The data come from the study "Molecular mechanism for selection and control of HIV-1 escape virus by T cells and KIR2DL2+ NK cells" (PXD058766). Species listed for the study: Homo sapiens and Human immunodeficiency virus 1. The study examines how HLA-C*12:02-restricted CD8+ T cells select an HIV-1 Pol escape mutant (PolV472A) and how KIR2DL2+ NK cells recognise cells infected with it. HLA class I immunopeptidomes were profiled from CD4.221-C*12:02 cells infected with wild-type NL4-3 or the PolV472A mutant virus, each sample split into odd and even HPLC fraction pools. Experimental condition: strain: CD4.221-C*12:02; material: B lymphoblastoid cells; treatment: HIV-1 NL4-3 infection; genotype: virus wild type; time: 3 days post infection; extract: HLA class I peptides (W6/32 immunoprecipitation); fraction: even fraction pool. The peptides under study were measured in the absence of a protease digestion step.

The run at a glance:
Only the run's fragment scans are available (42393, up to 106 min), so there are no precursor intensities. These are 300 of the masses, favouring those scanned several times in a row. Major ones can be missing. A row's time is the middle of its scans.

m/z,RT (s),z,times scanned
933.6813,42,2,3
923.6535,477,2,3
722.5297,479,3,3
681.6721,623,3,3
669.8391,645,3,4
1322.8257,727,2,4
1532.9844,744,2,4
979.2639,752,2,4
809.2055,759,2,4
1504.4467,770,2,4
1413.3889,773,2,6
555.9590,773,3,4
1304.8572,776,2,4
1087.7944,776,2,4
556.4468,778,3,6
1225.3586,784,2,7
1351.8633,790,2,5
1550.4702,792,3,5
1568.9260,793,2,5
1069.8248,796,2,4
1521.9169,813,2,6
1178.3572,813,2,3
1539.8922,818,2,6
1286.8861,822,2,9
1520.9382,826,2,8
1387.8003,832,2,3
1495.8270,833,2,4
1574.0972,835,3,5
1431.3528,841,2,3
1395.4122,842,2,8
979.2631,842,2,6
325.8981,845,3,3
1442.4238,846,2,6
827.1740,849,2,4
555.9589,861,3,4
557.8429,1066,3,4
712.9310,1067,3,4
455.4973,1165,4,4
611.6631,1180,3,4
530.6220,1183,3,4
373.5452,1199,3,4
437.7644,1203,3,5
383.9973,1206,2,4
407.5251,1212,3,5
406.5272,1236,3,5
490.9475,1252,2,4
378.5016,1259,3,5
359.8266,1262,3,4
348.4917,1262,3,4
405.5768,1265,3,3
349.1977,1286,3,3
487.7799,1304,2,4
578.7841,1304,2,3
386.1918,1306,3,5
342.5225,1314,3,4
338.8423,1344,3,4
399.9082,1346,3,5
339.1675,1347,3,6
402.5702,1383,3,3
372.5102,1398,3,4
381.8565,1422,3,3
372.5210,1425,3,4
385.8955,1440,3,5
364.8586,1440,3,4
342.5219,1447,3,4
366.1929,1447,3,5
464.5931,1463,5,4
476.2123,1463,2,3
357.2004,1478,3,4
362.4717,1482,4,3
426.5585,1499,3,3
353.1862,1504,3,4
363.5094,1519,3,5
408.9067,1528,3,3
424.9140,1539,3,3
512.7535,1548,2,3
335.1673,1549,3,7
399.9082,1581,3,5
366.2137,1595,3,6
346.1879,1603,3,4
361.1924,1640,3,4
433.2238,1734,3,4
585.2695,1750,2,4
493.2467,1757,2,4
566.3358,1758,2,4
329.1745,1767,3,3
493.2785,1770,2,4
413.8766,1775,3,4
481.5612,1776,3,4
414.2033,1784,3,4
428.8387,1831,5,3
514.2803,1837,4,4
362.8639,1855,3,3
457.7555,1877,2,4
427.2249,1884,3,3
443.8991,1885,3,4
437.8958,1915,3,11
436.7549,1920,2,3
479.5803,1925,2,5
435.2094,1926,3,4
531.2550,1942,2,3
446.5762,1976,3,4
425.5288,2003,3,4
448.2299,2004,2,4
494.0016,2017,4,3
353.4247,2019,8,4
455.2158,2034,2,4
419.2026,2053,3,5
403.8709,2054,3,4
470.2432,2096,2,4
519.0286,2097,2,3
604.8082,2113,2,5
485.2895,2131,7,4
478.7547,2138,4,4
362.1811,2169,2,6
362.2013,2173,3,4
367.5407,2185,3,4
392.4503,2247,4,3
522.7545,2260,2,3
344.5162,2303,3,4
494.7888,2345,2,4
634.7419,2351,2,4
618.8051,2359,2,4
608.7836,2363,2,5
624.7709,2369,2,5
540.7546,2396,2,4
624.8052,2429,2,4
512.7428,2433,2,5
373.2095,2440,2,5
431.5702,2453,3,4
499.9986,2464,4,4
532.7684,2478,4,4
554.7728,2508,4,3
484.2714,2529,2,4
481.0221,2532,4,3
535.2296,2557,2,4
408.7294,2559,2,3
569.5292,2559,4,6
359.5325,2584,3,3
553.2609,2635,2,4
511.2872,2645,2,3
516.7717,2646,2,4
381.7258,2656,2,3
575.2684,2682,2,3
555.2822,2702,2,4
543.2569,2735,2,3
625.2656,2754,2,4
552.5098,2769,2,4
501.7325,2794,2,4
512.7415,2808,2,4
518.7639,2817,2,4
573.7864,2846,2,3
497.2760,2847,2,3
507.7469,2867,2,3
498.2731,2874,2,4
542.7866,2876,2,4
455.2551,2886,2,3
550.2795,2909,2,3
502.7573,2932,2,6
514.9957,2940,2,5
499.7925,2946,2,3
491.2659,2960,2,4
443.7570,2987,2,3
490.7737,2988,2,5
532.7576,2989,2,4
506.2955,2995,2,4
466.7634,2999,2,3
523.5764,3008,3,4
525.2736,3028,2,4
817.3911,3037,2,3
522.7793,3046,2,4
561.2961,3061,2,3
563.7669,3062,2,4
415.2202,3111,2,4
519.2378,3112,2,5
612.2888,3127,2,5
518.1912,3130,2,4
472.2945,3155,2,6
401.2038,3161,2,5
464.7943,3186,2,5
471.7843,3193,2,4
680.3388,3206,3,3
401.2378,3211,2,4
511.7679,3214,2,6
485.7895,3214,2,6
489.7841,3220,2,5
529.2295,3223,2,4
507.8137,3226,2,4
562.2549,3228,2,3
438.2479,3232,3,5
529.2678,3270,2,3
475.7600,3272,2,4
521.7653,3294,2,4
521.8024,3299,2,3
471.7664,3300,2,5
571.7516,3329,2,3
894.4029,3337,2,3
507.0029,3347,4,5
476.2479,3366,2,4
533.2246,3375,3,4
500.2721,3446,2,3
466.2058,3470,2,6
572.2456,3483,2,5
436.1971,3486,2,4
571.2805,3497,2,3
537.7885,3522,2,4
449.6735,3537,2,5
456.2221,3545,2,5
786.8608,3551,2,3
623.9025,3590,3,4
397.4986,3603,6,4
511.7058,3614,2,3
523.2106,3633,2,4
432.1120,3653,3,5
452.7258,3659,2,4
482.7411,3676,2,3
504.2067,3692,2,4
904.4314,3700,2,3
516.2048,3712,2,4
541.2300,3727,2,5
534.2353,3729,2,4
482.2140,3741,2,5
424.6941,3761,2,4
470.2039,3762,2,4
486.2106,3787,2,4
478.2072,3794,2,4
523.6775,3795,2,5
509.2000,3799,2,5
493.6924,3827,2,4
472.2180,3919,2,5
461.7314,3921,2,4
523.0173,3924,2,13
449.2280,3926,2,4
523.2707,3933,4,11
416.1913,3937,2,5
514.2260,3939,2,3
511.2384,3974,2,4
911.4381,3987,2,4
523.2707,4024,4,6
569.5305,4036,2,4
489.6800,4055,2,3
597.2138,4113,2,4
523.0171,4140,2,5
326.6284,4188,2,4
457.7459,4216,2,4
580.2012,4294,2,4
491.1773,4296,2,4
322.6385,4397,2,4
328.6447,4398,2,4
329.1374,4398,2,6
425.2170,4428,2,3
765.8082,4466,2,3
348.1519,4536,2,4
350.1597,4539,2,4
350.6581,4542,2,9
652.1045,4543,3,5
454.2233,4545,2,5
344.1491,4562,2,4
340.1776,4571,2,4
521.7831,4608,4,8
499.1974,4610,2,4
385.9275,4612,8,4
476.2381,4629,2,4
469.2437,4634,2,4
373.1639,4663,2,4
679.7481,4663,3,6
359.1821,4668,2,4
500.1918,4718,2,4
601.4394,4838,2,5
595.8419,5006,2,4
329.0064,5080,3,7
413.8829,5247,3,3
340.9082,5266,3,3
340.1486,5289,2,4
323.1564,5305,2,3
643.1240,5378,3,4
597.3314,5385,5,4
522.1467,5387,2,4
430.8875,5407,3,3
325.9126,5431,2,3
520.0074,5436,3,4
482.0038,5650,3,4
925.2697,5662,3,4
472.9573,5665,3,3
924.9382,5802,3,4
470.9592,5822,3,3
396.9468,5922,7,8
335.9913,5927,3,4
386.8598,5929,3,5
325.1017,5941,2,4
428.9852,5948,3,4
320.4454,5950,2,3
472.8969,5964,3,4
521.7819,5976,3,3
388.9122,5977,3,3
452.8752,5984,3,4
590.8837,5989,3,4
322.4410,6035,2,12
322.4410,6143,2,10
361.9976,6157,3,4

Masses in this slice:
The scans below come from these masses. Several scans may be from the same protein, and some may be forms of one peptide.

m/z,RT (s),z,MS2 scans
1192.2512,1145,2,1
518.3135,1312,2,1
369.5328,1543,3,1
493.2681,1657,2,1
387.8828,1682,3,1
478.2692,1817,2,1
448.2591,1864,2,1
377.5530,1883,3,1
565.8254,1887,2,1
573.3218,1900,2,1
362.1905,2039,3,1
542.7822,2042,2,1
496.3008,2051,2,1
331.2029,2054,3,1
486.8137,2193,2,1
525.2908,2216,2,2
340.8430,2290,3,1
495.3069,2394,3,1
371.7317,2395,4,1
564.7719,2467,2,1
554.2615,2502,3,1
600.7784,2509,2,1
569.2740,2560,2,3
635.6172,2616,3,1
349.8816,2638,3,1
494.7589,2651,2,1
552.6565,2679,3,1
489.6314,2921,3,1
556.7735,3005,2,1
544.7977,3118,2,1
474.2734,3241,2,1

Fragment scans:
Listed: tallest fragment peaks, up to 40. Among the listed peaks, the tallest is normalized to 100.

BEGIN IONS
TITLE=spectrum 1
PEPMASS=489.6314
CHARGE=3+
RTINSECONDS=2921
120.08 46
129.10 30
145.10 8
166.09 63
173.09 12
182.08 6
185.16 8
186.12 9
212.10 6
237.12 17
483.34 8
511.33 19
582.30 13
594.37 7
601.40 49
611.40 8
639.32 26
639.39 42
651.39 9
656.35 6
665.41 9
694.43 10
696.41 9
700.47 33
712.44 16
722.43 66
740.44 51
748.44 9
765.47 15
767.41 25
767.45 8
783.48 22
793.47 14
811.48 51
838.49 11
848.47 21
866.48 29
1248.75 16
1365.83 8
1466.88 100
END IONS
Interpretation: (-17.03)-QRNLSGKVILRVT
Estimated probability: 90%
Ion assignments:
* 601.40 = y5
* 700.47 = y6
* 582.30 = b5
* 639.32 = b6
* 767.41 = b7
* 866.48 = b8
* 1248.75 = b11
* 848.47 = b8-H2O
* 665.41 = b12-H2O^2
* 838.49 = a8
* 1466.88 = prec

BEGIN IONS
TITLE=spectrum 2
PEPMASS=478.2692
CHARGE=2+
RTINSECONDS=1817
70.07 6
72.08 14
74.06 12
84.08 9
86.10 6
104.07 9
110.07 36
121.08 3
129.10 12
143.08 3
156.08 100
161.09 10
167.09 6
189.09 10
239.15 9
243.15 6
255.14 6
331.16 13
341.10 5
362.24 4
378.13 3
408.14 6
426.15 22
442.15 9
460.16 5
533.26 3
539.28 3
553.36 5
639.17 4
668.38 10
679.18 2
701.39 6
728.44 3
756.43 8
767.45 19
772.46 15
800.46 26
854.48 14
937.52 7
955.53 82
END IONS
Interpretation: TSVGRVTVH
Estimated probability: 99%
Ion assignments:
* 156.08 = y1
* 255.14 = y2
* 668.38 = y6
* 767.45 = y7
* 854.48 = y8
* 189.09 = b2
* 701.39 = b7
* 800.46 = b8
* 74.06 = a1
* 161.09 = a2
* 772.46 = a8
* 955.53 = prec
* 72.08 = immonium V
* 110.07 = immonium H

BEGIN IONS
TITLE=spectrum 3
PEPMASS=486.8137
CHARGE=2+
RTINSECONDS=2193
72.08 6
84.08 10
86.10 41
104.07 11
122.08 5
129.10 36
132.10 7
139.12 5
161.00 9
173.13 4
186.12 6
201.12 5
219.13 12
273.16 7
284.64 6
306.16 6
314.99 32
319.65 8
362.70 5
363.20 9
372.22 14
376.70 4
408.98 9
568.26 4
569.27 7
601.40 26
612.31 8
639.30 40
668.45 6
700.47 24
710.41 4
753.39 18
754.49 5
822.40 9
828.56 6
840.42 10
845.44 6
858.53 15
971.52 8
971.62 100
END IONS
Compared with scan 1, this peptide measures about 494.26 Da lighter. Shared peaks include that scan's y5 and y6. Moved by the same mass: that scan's b7 to 273.16 (b3 here), b8 to 372.22 (b4 here), b11 to 754.49 (b7 here).
Interpretation: SGKVILRVT
Estimated probability: 99%
Ion assignments:
* 219.13 = y2
* 601.40 = y5
* 700.47 = y6
* 828.56 = y7
* 273.16 = b3
* 372.22 = b4
* 754.49 = b7
* 201.12 = y2-H2O
* 72.08 = immonium V
* 84.08 = immonium K-NH3
* 86.10 = immonium L/I

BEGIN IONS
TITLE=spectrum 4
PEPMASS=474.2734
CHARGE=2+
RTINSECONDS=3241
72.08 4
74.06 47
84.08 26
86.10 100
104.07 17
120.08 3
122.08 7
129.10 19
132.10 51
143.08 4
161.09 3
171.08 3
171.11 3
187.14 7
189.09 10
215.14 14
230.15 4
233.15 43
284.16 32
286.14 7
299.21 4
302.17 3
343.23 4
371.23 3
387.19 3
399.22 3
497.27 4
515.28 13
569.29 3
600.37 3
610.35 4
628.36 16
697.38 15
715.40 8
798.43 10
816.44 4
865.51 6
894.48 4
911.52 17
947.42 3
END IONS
Interpretation: KTIGDLSTL
Estimated probability: 99%
Ion assignments:
* 132.10 = y1
* 233.15 = y2
* 230.15 = b2
* 343.23 = b3
* 515.28 = b5
* 628.36 = b6
* 715.40 = b7
* 816.44 = b8
* 215.14 = y2-H2O
* 302.17 = y3-H2O
* 497.27 = b5-H2O
* 610.35 = b6-H2O
* 697.38 = b7-H2O
* 798.43 = b8-H2O
* 600.37 = a6
* 161.09 = int(ST-CO)
* 171.08 = int(ST-H2O)
* 171.11 = int(IG)
* 189.09 = int(ST)
* 286.14 = int(IGD)
* 387.19 = int(TIGD)
* 399.22 = int(IGDL)
* 74.06 = immonium T
* 84.08 = immonium K-NH3
* 86.10 = immonium L/I

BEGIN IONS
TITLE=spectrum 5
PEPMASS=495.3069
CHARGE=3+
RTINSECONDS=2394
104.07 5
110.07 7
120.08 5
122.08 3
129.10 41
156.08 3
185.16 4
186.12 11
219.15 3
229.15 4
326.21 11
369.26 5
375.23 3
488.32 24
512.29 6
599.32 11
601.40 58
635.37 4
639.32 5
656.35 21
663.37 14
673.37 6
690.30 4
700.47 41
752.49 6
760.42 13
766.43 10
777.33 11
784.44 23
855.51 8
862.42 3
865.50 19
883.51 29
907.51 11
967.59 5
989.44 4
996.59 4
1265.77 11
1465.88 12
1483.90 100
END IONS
Relative to scan 1, this peptide measures about 17.03 Da heavier. Recurring here: that scan's y5 and y6. Shifted by that mass: scan 1's b5 to 599.32, b6 to 656.35, b7 to 784.44, b8 to 883.51, b11 to 1265.77.
Interpretation: QRNLSGKVILRVT
Estimated probability: 99%
Ion assignments:
* 375.23 = y3
* 488.32 = y4
* 601.40 = y5
* 700.47 = y6
* 512.29 = b4
* 599.32 = b5
* 656.35 = b6
* 784.44 = b7
* 883.51 = b8
* 996.59 = b9
* 1265.77 = b11
* 639.32 = b6-NH3
* 766.43 = b7-H2O
* 865.50 = b8-H2O
* 855.51 = a8
* 1483.90 = prec
* 186.12 = int(GK)
* 369.26 = int(LRV)

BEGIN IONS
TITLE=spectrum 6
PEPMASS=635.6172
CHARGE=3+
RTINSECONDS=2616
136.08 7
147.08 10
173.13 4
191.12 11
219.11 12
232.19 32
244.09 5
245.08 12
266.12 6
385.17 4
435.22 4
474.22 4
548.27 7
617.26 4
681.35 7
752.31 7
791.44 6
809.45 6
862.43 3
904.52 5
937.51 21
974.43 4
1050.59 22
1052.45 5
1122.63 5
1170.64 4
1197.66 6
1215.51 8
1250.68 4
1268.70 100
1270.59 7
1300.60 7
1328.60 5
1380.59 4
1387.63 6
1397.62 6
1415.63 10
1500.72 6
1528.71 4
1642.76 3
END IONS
Interpretation: HQHAYDGKDYISLNED
Estimated probability: 99%
Ion assignments:
* 266.12 = b2
* 474.22 = b4
* 752.31 = b6
* 1052.45 = b9
* 1215.51 = b10
* 1328.60 = b11
* 1415.63 = b12
* 1528.71 = b13
* 1642.76 = b14
* 245.08 = y2-H2O
* 385.17 = b3-H2O
* 1397.62 = b12-H2O
* 1300.60 = a11
* 1387.63 = a12
* 1500.72 = a13
* 136.08 = immonium Y

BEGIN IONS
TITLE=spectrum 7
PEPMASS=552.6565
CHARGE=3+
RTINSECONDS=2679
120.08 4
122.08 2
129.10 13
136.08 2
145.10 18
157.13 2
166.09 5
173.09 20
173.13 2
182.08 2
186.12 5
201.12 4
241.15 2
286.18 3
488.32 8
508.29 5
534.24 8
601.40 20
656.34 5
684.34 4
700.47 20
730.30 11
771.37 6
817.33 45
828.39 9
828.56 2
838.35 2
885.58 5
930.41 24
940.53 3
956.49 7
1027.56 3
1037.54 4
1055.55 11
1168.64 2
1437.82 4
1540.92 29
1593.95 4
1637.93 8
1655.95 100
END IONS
Compared with scan 5, the neutral mass is about 172.05 Da heavier. Shared peaks include scan 5's y4, y5 and y6. Moved by the same mass: that scan's b4 to 684.34 (b6 here), b5 to 771.37 (b7 here), b6 to 828.39 (b8 here), b7 to 956.49 (b9 here), b8 to 1055.55 (b10 here).
Interpretation: DGQRNLSGKVILRVT
Estimated probability: 99%
Ion assignments:
* 488.32 = y4
* 601.40 = y5
* 700.47 = y6
* 828.56 = y7
* 885.58 = y8
* 1540.92 = y14
* 684.34 = b6
* 771.37 = b7
* 828.39 = b8
* 956.49 = b9
* 1055.55 = b10
* 1168.64 = b11
* 1437.82 = b13
* 201.12 = y2-H2O
* 1037.54 = b10-H2O
* 656.34 = a6
* 1027.56 = a10
* 1655.95 = prec

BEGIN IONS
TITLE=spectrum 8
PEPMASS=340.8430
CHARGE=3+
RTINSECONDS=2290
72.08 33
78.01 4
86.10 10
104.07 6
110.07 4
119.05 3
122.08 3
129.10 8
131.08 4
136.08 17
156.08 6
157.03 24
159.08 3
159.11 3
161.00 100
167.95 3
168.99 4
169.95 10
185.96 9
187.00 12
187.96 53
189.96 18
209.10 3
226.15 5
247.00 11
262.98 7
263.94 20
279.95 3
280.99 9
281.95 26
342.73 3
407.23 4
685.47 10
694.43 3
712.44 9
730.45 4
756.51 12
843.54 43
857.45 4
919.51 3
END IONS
Interpretation: YAHELPKY
Estimated probability: 85%
Other candidates: other, probability 15%
Ion assignments:
* 407.23 = y3
* 857.45 = y7
* 86.10 = immonium L/I
* 110.07 = immonium H
* 136.08 = immonium Y

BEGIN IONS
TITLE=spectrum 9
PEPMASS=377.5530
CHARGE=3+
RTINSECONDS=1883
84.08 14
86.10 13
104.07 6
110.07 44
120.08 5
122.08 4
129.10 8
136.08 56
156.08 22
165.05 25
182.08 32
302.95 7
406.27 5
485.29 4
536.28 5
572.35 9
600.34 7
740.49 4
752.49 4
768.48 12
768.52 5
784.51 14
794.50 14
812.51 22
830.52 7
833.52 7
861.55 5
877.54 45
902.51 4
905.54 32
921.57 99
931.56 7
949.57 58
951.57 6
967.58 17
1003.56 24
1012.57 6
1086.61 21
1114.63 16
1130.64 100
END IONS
Interpretation: TARRLLTHY
Estimated probability: 90%
Ion assignments:
* 182.08 = y1
* 485.29 = b4
* 812.51 = b7
* 949.57 = b8
* 1012.57 = y8-NH3
* 794.50 = b7-H2O
* 931.56 = b8-H2O
* 784.51 = a7
* 921.57 = a8
* 1130.64 = prec
* 86.10 = immonium L/I
* 110.07 = immonium H
* 136.08 = immonium Y

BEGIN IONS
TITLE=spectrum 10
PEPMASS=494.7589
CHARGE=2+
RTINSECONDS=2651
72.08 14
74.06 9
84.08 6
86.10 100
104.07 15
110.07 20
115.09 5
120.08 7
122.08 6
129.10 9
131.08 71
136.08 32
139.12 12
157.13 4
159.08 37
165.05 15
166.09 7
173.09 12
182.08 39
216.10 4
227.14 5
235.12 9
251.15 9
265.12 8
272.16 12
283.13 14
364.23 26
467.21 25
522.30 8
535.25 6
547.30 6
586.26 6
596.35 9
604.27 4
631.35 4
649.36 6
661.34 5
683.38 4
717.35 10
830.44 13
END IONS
Interpretation: SAILHPSTY
Estimated probability: 99%
Ion assignments:
* 182.08 = y1
* 283.13 = y2
* 467.21 = y4
* 604.27 = y5
* 717.35 = y6
* 830.44 = y7
* 159.08 = b2
* 272.16 = b3
* 522.30 = b5
* 265.12 = y2-H2O
* 586.26 = y5-H2O
* 131.08 = a2
* 235.12 = int(HP)
* 251.15 = int(LH)
* 364.23 = int(ILH)
* 74.06 = immonium T
* 86.10 = immonium L/I
* 110.07 = immonium H
* 136.08 = immonium Y

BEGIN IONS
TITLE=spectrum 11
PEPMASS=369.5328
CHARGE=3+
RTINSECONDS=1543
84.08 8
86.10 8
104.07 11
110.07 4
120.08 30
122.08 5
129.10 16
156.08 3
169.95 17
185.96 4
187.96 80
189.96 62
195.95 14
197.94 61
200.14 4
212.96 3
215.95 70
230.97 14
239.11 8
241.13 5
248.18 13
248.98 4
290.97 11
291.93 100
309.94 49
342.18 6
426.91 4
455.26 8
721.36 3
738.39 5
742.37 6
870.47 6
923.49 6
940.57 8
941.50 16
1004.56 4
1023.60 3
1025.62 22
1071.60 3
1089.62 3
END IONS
Interpretation: none found

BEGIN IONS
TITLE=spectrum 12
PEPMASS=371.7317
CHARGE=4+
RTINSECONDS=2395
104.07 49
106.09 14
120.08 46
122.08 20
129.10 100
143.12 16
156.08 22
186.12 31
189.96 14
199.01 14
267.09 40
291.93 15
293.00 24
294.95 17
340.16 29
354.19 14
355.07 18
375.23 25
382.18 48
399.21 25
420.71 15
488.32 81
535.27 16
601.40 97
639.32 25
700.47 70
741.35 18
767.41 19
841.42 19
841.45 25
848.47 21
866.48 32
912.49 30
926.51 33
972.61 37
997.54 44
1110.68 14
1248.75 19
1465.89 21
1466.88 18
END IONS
The same neutral mass as scan 5, in a different charge state and at about the same time. Shared peaks include scan 5's y3, y4, y5 and y6.
Interpretation: QRNLSGKVILRVT
Estimated probability: 99%
Ion assignments:
* 375.23 = y3
* 488.32 = y4
* 601.40 = y5
* 700.47 = y6
* 972.61 = y9
* 399.21 = b3
* 382.18 = b3-NH3
* 639.32 = b6-NH3
* 767.41 = b7-NH3
* 866.48 = b8-NH3
* 1248.75 = b11-NH3

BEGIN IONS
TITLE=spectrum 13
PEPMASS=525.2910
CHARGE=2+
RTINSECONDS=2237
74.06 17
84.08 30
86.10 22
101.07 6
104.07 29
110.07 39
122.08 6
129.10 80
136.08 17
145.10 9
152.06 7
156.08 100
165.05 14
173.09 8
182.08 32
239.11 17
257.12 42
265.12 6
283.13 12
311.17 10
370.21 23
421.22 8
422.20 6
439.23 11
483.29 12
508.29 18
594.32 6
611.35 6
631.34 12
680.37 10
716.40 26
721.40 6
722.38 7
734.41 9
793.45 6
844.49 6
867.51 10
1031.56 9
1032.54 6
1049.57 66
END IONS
Interpretation: (-17.03)-QAKQQILTH
Estimated probability: 99%
Ion assignments:
* 156.08 = y1
* 257.12 = y2
* 370.21 = y3
* 483.29 = y4
* 611.35 = y5
* 867.51 = y7
* 311.17 = b3
* 439.23 = b4
* 680.37 = b6
* 793.45 = b7
* 239.11 = y2-H2O
* 594.32 = y5-NH3
* 721.40 = y6-H2O
* 722.38 = y6-NH3
* 421.22 = b4-H2O
* 422.20 = b4-NH3
* 1049.57 = prec
* 74.06 = immonium T
* 84.08 = immonium K-NH3
* 86.10 = immonium L/I
* 101.07 = immonium Q
* 110.07 = immonium H

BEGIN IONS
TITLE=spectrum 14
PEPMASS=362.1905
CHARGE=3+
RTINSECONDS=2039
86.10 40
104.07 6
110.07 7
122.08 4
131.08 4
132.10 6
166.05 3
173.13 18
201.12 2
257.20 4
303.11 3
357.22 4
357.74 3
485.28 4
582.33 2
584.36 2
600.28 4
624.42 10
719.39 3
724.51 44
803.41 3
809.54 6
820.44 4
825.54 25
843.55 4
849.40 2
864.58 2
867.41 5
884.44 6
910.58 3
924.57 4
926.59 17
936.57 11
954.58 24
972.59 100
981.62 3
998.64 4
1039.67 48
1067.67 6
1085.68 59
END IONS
Interpretation: SIRQPSLHM(+15.99)
Estimated probability: 99%
Ion assignments:
* 166.05 = y1
* 303.11 = y2
* 600.28 = y5
* 884.44 = y7
* 201.12 = b2
* 357.22 = b3
* 485.28 = b4
* 582.33 = b5
* 820.44 = y7-CH4SO
* 867.41 = y7-NH3
* 173.13 = a2
* 86.10 = immonium L/I
* 110.07 = immonium H

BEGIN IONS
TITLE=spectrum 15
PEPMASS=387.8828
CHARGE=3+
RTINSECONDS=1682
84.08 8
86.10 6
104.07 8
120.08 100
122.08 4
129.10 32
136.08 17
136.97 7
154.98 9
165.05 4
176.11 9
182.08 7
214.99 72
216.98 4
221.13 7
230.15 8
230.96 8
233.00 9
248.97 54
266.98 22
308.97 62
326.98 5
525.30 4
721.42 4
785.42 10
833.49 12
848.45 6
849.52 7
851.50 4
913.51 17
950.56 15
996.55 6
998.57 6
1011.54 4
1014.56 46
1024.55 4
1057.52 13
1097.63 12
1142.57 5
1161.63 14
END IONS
Interpretation: FTKIM(+15.99)KSKY
Estimated probability: 99%
Ion assignments:
* 182.08 = y1
* 525.30 = y4
* 785.42 = y6
* 913.51 = y7
* 1014.56 = y8
* 721.42 = y6-CH4SO
* 849.52 = y7-CH4SO
* 950.56 = y8-CH4SO
* 996.55 = y8-H2O
* 221.13 = a2
* 1161.63 = prec
* 84.08 = immonium K-NH3
* 86.10 = immonium L/I
* 120.08 = immonium F
* 136.08 = immonium Y

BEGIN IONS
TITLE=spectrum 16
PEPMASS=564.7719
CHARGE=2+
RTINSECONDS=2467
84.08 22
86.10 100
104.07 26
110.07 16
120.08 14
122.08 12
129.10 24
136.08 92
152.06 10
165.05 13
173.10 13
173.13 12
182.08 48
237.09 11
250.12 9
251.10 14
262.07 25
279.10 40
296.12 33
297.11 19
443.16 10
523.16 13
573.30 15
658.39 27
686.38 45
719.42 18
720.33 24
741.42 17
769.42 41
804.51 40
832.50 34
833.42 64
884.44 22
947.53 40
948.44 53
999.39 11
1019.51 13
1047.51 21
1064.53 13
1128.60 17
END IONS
Interpretation: ITRDSIM(+15.99)NY
Estimated probability: 99%
Ion assignments:
* 182.08 = y1
* 296.12 = y2
* 443.16 = y3
* 573.30 = b5
* 686.38 = b6
* 833.42 = b7
* 279.10 = y2-NH3
* 769.42 = b7-CH4SO
* 658.39 = a6
* 86.10 = immonium L/I
* 136.08 = immonium Y

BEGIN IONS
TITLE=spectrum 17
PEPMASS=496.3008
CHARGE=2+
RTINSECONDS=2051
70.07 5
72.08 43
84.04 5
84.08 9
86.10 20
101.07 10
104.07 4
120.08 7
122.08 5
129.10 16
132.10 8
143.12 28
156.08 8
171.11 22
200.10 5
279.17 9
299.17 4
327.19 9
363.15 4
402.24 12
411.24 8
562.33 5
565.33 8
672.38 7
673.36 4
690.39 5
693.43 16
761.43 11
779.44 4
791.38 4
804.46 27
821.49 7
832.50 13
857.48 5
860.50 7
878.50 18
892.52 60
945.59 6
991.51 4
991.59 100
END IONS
Interpretation: VAQKKASFL
Estimated probability: 99%
Ion assignments:
* 132.10 = y1
* 279.17 = y2
* 565.33 = y5
* 693.43 = y6
* 821.49 = y7
* 892.52 = y8
* 171.11 = b2
* 299.17 = b3
* 860.50 = b8
* 804.46 = y7-NH3
* 402.24 = y7-H2O^2
* 143.12 = a2
* 832.50 = a8
* 991.59 = prec
* 200.10 = int(AQ)
* 72.08 = immonium V
* 84.04 = immonium Q-NH3
* 84.08 = immonium K-NH3
* 86.10 = immonium L/I
* 101.07 = immonium Q
* 120.08 = immonium F

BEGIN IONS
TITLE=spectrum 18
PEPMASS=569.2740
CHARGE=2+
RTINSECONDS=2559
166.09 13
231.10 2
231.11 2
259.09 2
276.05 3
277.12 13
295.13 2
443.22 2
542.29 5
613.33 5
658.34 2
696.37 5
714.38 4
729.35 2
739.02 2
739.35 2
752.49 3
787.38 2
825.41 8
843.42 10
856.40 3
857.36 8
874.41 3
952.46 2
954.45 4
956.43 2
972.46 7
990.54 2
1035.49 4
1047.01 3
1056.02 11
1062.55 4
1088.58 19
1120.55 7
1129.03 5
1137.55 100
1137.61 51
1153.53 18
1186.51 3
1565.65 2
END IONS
Interpretation: NAKEVATEEF
Estimated probability: 99%
Ion assignments:
* 166.09 = y1
* 295.13 = y2
* 952.46 = y8
* 443.22 = b4
* 542.29 = b5
* 613.33 = b6
* 714.38 = b7
* 843.42 = b8
* 972.46 = b9
* 277.12 = y2-H2O
* 696.37 = b7-H2O
* 825.41 = b8-H2O
* 954.45 = b9-H2O

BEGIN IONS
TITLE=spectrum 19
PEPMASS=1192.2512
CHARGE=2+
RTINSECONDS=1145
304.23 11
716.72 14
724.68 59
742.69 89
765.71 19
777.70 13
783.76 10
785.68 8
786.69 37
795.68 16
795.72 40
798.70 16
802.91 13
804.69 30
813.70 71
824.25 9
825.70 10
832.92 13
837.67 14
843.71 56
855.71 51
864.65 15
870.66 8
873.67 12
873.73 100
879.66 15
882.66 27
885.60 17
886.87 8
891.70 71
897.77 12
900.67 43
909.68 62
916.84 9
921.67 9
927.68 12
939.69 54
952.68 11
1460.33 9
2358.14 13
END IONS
Interpretation: no reliable match

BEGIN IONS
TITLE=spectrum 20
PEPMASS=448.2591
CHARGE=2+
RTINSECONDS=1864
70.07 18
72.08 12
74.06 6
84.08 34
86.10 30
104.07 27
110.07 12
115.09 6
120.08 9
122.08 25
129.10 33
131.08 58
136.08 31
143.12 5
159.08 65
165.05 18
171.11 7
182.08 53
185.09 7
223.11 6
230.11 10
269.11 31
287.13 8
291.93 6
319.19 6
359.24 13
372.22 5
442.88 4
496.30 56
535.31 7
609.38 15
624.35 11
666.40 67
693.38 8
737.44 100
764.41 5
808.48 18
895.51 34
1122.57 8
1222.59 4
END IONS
Interpretation: SAAGLHRAL
Estimated probability: 99%
Ion assignments:
* 359.24 = y3
* 496.30 = y4
* 609.38 = y5
* 666.40 = y6
* 737.44 = y7
* 808.48 = y8
* 159.08 = b2
* 230.11 = b3
* 287.13 = b4
* 693.38 = b7
* 764.41 = b8
* 131.08 = a2
* 895.51 = prec
* 143.12 = int(GL-CO)
* 171.11 = int(GL)
* 86.10 = immonium L/I
* 110.07 = immonium H

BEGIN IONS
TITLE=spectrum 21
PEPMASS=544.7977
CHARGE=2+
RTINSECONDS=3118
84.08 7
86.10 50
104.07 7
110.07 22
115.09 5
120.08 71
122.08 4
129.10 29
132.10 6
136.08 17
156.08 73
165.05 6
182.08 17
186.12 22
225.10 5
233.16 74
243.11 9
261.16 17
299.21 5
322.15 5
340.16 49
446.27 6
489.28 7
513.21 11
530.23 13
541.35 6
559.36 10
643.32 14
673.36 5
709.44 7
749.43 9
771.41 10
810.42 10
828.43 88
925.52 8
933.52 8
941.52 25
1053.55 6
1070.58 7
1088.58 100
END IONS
Interpretation: FINPKGNWL
Estimated probability: 80%
Other candidates: other, probability 20%
Ion assignments:
* 132.10 = y1
* 828.43 = y7
* 941.52 = y8
* 261.16 = b2
* 771.41 = b7
* 233.16 = a2
* 1088.58 = prec
* 186.12 = int(KG)
* 84.08 = immonium K-NH3
* 86.10 = immonium L/I
* 120.08 = immonium F

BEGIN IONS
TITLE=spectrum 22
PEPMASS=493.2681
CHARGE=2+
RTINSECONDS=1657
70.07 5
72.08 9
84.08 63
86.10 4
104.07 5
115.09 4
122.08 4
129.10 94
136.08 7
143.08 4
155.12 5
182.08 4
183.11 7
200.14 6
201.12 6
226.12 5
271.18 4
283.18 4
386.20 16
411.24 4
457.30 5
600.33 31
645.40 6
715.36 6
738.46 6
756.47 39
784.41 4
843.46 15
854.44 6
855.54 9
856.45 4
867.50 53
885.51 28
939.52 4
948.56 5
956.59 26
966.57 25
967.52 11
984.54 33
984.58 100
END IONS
Interpretation: AAKDPGKGEL
Estimated probability: 90%
Ion assignments:
* 600.33 = y6
* 715.36 = y7
* 843.46 = y8
* 143.08 = b2
* 271.18 = b3
* 386.20 = b4
* 854.44 = b9
* 115.09 = a2
* 70.07 = immonium P
* 84.08 = immonium K-NH3
* 86.10 = immonium L/I

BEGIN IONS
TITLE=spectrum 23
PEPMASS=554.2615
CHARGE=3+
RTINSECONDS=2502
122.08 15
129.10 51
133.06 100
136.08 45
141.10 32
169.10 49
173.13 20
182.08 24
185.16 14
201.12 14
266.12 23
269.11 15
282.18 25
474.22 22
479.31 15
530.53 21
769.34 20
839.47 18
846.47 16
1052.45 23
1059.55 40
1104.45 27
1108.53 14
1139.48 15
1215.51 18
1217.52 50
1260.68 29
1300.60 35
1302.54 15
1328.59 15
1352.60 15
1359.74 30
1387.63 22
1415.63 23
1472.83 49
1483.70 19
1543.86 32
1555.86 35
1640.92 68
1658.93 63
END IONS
Relative to scan 6, the neutral mass is about 244.07 Da lighter. Recurring here: scan 6's b2, b4, b9, b10, b11 and b12.
Interpretation: HQHAYDGKDYISLN
Estimated probability: 99%
Ion assignments:
* 133.06 = y1
* 266.12 = b2
* 474.22 = b4
* 1052.45 = b9
* 1215.51 = b10
* 1328.59 = b11
* 1415.63 = b12
* 1300.60 = a11
* 1387.63 = a12
* 136.08 = immonium Y

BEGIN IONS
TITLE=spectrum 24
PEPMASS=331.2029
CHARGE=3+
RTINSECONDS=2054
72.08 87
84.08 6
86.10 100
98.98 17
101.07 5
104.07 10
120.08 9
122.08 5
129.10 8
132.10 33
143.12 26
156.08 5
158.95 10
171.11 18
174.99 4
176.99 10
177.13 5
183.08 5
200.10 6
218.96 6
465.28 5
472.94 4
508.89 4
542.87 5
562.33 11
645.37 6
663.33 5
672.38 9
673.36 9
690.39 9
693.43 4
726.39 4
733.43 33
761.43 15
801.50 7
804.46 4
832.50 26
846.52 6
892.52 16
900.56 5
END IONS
Same neutral mass as scan 17, at another charge and at about the same time. Recurring here: that scan's b2, y1, y6 and y8.
Interpretation: VAQKKASFL
Estimated probability: 80%
Other candidates: other, probability 20%
Ion assignments:
* 132.10 = y1
* 693.43 = y6
* 892.52 = y8
* 171.11 = b2
* 804.46 = y7-NH3
* 143.12 = a2
* 200.10 = int(AQ)
* 72.08 = immonium V
* 84.08 = immonium K-NH3
* 86.10 = immonium L/I
* 101.07 = immonium Q
* 120.08 = immonium F

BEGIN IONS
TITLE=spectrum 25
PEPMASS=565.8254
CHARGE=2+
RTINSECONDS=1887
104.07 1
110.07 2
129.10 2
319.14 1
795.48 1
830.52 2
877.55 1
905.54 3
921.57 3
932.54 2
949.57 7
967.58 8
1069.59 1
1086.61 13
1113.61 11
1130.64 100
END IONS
Interpretation: TARRLLTHY
Estimated probability: 90%
Ion assignments:
* 319.14 = y2
* 949.57 = b8
* 795.48 = b7-NH3
* 932.54 = b8-NH3
* 921.57 = a8
* 1130.64 = prec
* 110.07 = immonium H

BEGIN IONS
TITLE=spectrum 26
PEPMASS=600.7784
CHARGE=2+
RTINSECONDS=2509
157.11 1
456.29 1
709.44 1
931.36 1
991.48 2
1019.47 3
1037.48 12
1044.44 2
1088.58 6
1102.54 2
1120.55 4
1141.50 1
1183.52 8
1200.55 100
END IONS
Interpretation: unidentified

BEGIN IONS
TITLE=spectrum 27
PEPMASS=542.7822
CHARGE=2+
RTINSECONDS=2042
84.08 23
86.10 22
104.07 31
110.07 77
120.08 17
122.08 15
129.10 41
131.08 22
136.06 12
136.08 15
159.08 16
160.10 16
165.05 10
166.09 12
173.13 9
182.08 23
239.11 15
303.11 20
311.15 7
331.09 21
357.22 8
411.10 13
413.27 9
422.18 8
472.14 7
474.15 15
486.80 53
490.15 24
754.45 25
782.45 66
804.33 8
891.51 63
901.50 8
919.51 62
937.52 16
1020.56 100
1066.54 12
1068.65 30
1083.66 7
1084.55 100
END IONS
Interpretation: SIRQPSLHM(+15.99)
Estimated probability: 90%
Ion assignments:
* 303.11 = y2
* 357.22 = b3
* 782.45 = b7
* 919.51 = b8
* 239.11 = y2-CH4SO
* 901.50 = b8-H2O
* 173.13 = a2
* 754.45 = a7
* 891.51 = a8
* 1084.55 = prec
* 86.10 = immonium L/I
* 110.07 = immonium H

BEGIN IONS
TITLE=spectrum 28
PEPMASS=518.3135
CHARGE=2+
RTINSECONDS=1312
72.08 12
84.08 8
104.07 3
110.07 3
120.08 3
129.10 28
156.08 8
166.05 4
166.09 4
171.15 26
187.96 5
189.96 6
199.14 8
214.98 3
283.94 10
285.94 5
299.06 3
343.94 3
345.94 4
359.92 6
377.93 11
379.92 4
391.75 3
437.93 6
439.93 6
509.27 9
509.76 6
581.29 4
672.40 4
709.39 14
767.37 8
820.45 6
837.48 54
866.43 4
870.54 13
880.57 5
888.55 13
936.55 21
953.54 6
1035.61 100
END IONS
Interpretation: VVKKKTGEF
Estimated probability: 99%
Ion assignments:
* 166.09 = y1
* 581.29 = y5
* 709.39 = y6
* 837.48 = y7
* 936.55 = y8
* 199.14 = b2
* 870.54 = b8
* 820.45 = y7-NH3
* 171.15 = a2
* 1035.61 = prec
* 72.08 = immonium V
* 84.08 = immonium K-NH3
* 120.08 = immonium F

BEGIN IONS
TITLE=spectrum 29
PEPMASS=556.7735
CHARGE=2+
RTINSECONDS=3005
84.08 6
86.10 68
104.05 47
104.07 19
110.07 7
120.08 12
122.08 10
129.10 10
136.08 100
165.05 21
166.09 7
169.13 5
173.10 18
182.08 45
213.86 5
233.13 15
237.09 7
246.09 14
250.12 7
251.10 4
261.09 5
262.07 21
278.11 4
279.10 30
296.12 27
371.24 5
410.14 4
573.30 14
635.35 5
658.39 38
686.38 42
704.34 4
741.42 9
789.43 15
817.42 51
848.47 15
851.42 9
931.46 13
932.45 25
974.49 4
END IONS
Against scan 16, the neutral mass is about 16.00 Da lighter. Recurring here: that scan's b5, b6, y1 and y2. Moved by the same mass: scan 16's b7 to 817.42.
Interpretation: ITRDSIMNY
Estimated probability: 99%
Ion assignments:
* 182.08 = y1
* 296.12 = y2
* 371.24 = b3
* 573.30 = b5
* 686.38 = b6
* 817.42 = b7
* 931.46 = b8
* 278.11 = y2-H2O
* 279.10 = y2-NH3
* 410.14 = y3-NH3
* 658.39 = a6
* 789.43 = a7
* 246.09 = int(MN)
* 86.10 = immonium L/I
* 104.05 = immonium M
* 136.08 = immonium Y

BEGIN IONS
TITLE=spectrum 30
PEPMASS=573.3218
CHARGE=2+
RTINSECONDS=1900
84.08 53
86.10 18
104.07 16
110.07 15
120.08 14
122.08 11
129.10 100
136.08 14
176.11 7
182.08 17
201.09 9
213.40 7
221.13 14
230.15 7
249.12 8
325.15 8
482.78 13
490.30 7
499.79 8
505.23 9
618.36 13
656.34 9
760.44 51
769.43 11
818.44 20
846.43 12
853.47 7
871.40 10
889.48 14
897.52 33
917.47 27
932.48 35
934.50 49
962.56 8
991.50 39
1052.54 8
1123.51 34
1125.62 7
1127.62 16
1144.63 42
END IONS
Against scan 15, the neutral mass is about 16.00 Da lighter. Recurring here: scan 15's y1. Shifted by that mass: that scan's y6 to 769.43, y7 to 897.52.
Interpretation: FTKIMKSKY
Estimated probability: 99%
Ion assignments:
* 182.08 = y1
* 656.34 = y5
* 769.43 = y6
* 897.52 = y7
* 499.79 = y8^2
* 249.12 = b2
* 490.30 = b4
* 482.78 = b8^2
* 221.13 = a2
* 84.08 = immonium K-NH3
* 86.10 = immonium L/I
* 120.08 = immonium F
* 136.08 = immonium Y

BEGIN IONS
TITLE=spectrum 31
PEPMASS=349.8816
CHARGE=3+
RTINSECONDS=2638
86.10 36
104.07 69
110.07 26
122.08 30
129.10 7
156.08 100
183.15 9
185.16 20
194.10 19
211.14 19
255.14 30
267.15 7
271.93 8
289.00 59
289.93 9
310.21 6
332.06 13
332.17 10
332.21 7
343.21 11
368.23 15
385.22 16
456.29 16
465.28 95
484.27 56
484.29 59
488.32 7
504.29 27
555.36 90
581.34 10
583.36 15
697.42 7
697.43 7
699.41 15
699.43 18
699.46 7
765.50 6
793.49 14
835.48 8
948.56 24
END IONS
Interpretation: VIRDVPLVH
Estimated probability: 99%
Ion assignments:
* 156.08 = y1
* 255.14 = y2
* 368.23 = y3
* 465.28 = y4
* 835.48 = y7
* 948.56 = y8
* 484.29 = b4
* 583.36 = b5
* 793.49 = b7
* 185.16 = a2
* 456.29 = a4
* 555.36 = a5
* 765.50 = a7
* 183.15 = int(PL-CO)
* 211.14 = int(PL)
* 310.21 = int(VPL)
* 385.22 = int(IRD)
* 86.10 = immonium L/I
* 110.07 = immonium H

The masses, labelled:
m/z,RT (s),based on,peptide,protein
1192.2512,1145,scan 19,unlabelled,-
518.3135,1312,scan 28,VVKKKTGEF,TRIM26
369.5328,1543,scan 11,unlabelled,-
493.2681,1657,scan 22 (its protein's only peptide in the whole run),AAKDPGKGEL,FBF1 (rests on one peptide)
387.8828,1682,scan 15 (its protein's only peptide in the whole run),FTKIM(+15.99)KSKY,PLD1 (rests on one peptide)
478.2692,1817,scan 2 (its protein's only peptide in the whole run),TSVGRVTVH,GTSE1 (rests on one peptide)
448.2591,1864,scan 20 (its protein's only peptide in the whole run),SAAGLHRAL,HERC5 (rests on one peptide)
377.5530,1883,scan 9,TARRLLTHY,VPS51
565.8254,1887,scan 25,TARRLLTHY,VPS51
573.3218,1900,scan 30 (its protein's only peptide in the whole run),FTKIMKSKY,PLD1 (rests on one peptide)
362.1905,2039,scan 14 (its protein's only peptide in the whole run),SIRQPSLHM(+15.99),MTA2 (rests on one peptide)
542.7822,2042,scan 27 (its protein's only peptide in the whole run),SIRQPSLHM(+15.99),MTA2 (rests on one peptide)
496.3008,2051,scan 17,VAQKKASFL,RPL5
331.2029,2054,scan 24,VAQKKASFL (uncertain),"RPL5, if the peptide is right"
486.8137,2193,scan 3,SGKVILRVT,CD83
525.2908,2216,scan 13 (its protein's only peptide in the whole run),(-17.03)-QAKQQILTH,AKAP9 (rests on one peptide)
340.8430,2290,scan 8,YAHELPKY,RPL5
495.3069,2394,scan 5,QRNLSGKVILRVT,CD83
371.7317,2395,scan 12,QRNLSGKVILRVT,CD83
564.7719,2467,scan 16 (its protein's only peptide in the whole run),ITRDSIM(+15.99)NY,CROT (rests on one peptide)
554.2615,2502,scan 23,HQHAYDGKDYISLN,HLA-F
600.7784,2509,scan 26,unlabelled,-
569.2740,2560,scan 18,NAKEVATEEF,RIF1
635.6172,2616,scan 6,HQHAYDGKDYISLNED,HLA-F
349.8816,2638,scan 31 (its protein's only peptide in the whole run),VIRDVPLVH,FBXL18 (rests on one peptide)
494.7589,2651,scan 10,SAILHPSTY,WDR36
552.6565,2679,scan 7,DGQRNLSGKVILRVT,CD83
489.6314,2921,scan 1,(-17.03)-QRNLSGKVILRVT,CD83
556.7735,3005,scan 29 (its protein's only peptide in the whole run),ITRDSIMNY,CROT (rests on one peptide)
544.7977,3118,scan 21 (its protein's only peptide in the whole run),FINPKGNWL (uncertain),"ITGA2, if the peptide is right (rests on one peptide)"
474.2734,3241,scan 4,KTIGDLSTL,RIF1

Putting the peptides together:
- Scans 1, 3, 5, 7 and 12: 3 peptides of CD83 antigen (CD83, Q01151). These scans cover residues 113-127 of its 205 residues.
- Scans 4 and 18: 2 peptides of Telomere-associated protein RIF1 (RIF1, Q5UIP0). These scans cover residues 1960-1969 and 2328-2336 of its 2472 residues.
- Scans 6 and 23: 2 peptides of HLA class I histocompatibility antigen, alpha chain F (HLA-F, P30511). These scans cover residues 135-150 of its 346 residues.
- Scans 8 and 17: 2 peptides of Large ribosomal subunit protein uL18 (RPL5, P46777). These scans cover residues 79-86 and 280-288 of its 297 residues. Scan 24 may belong here too.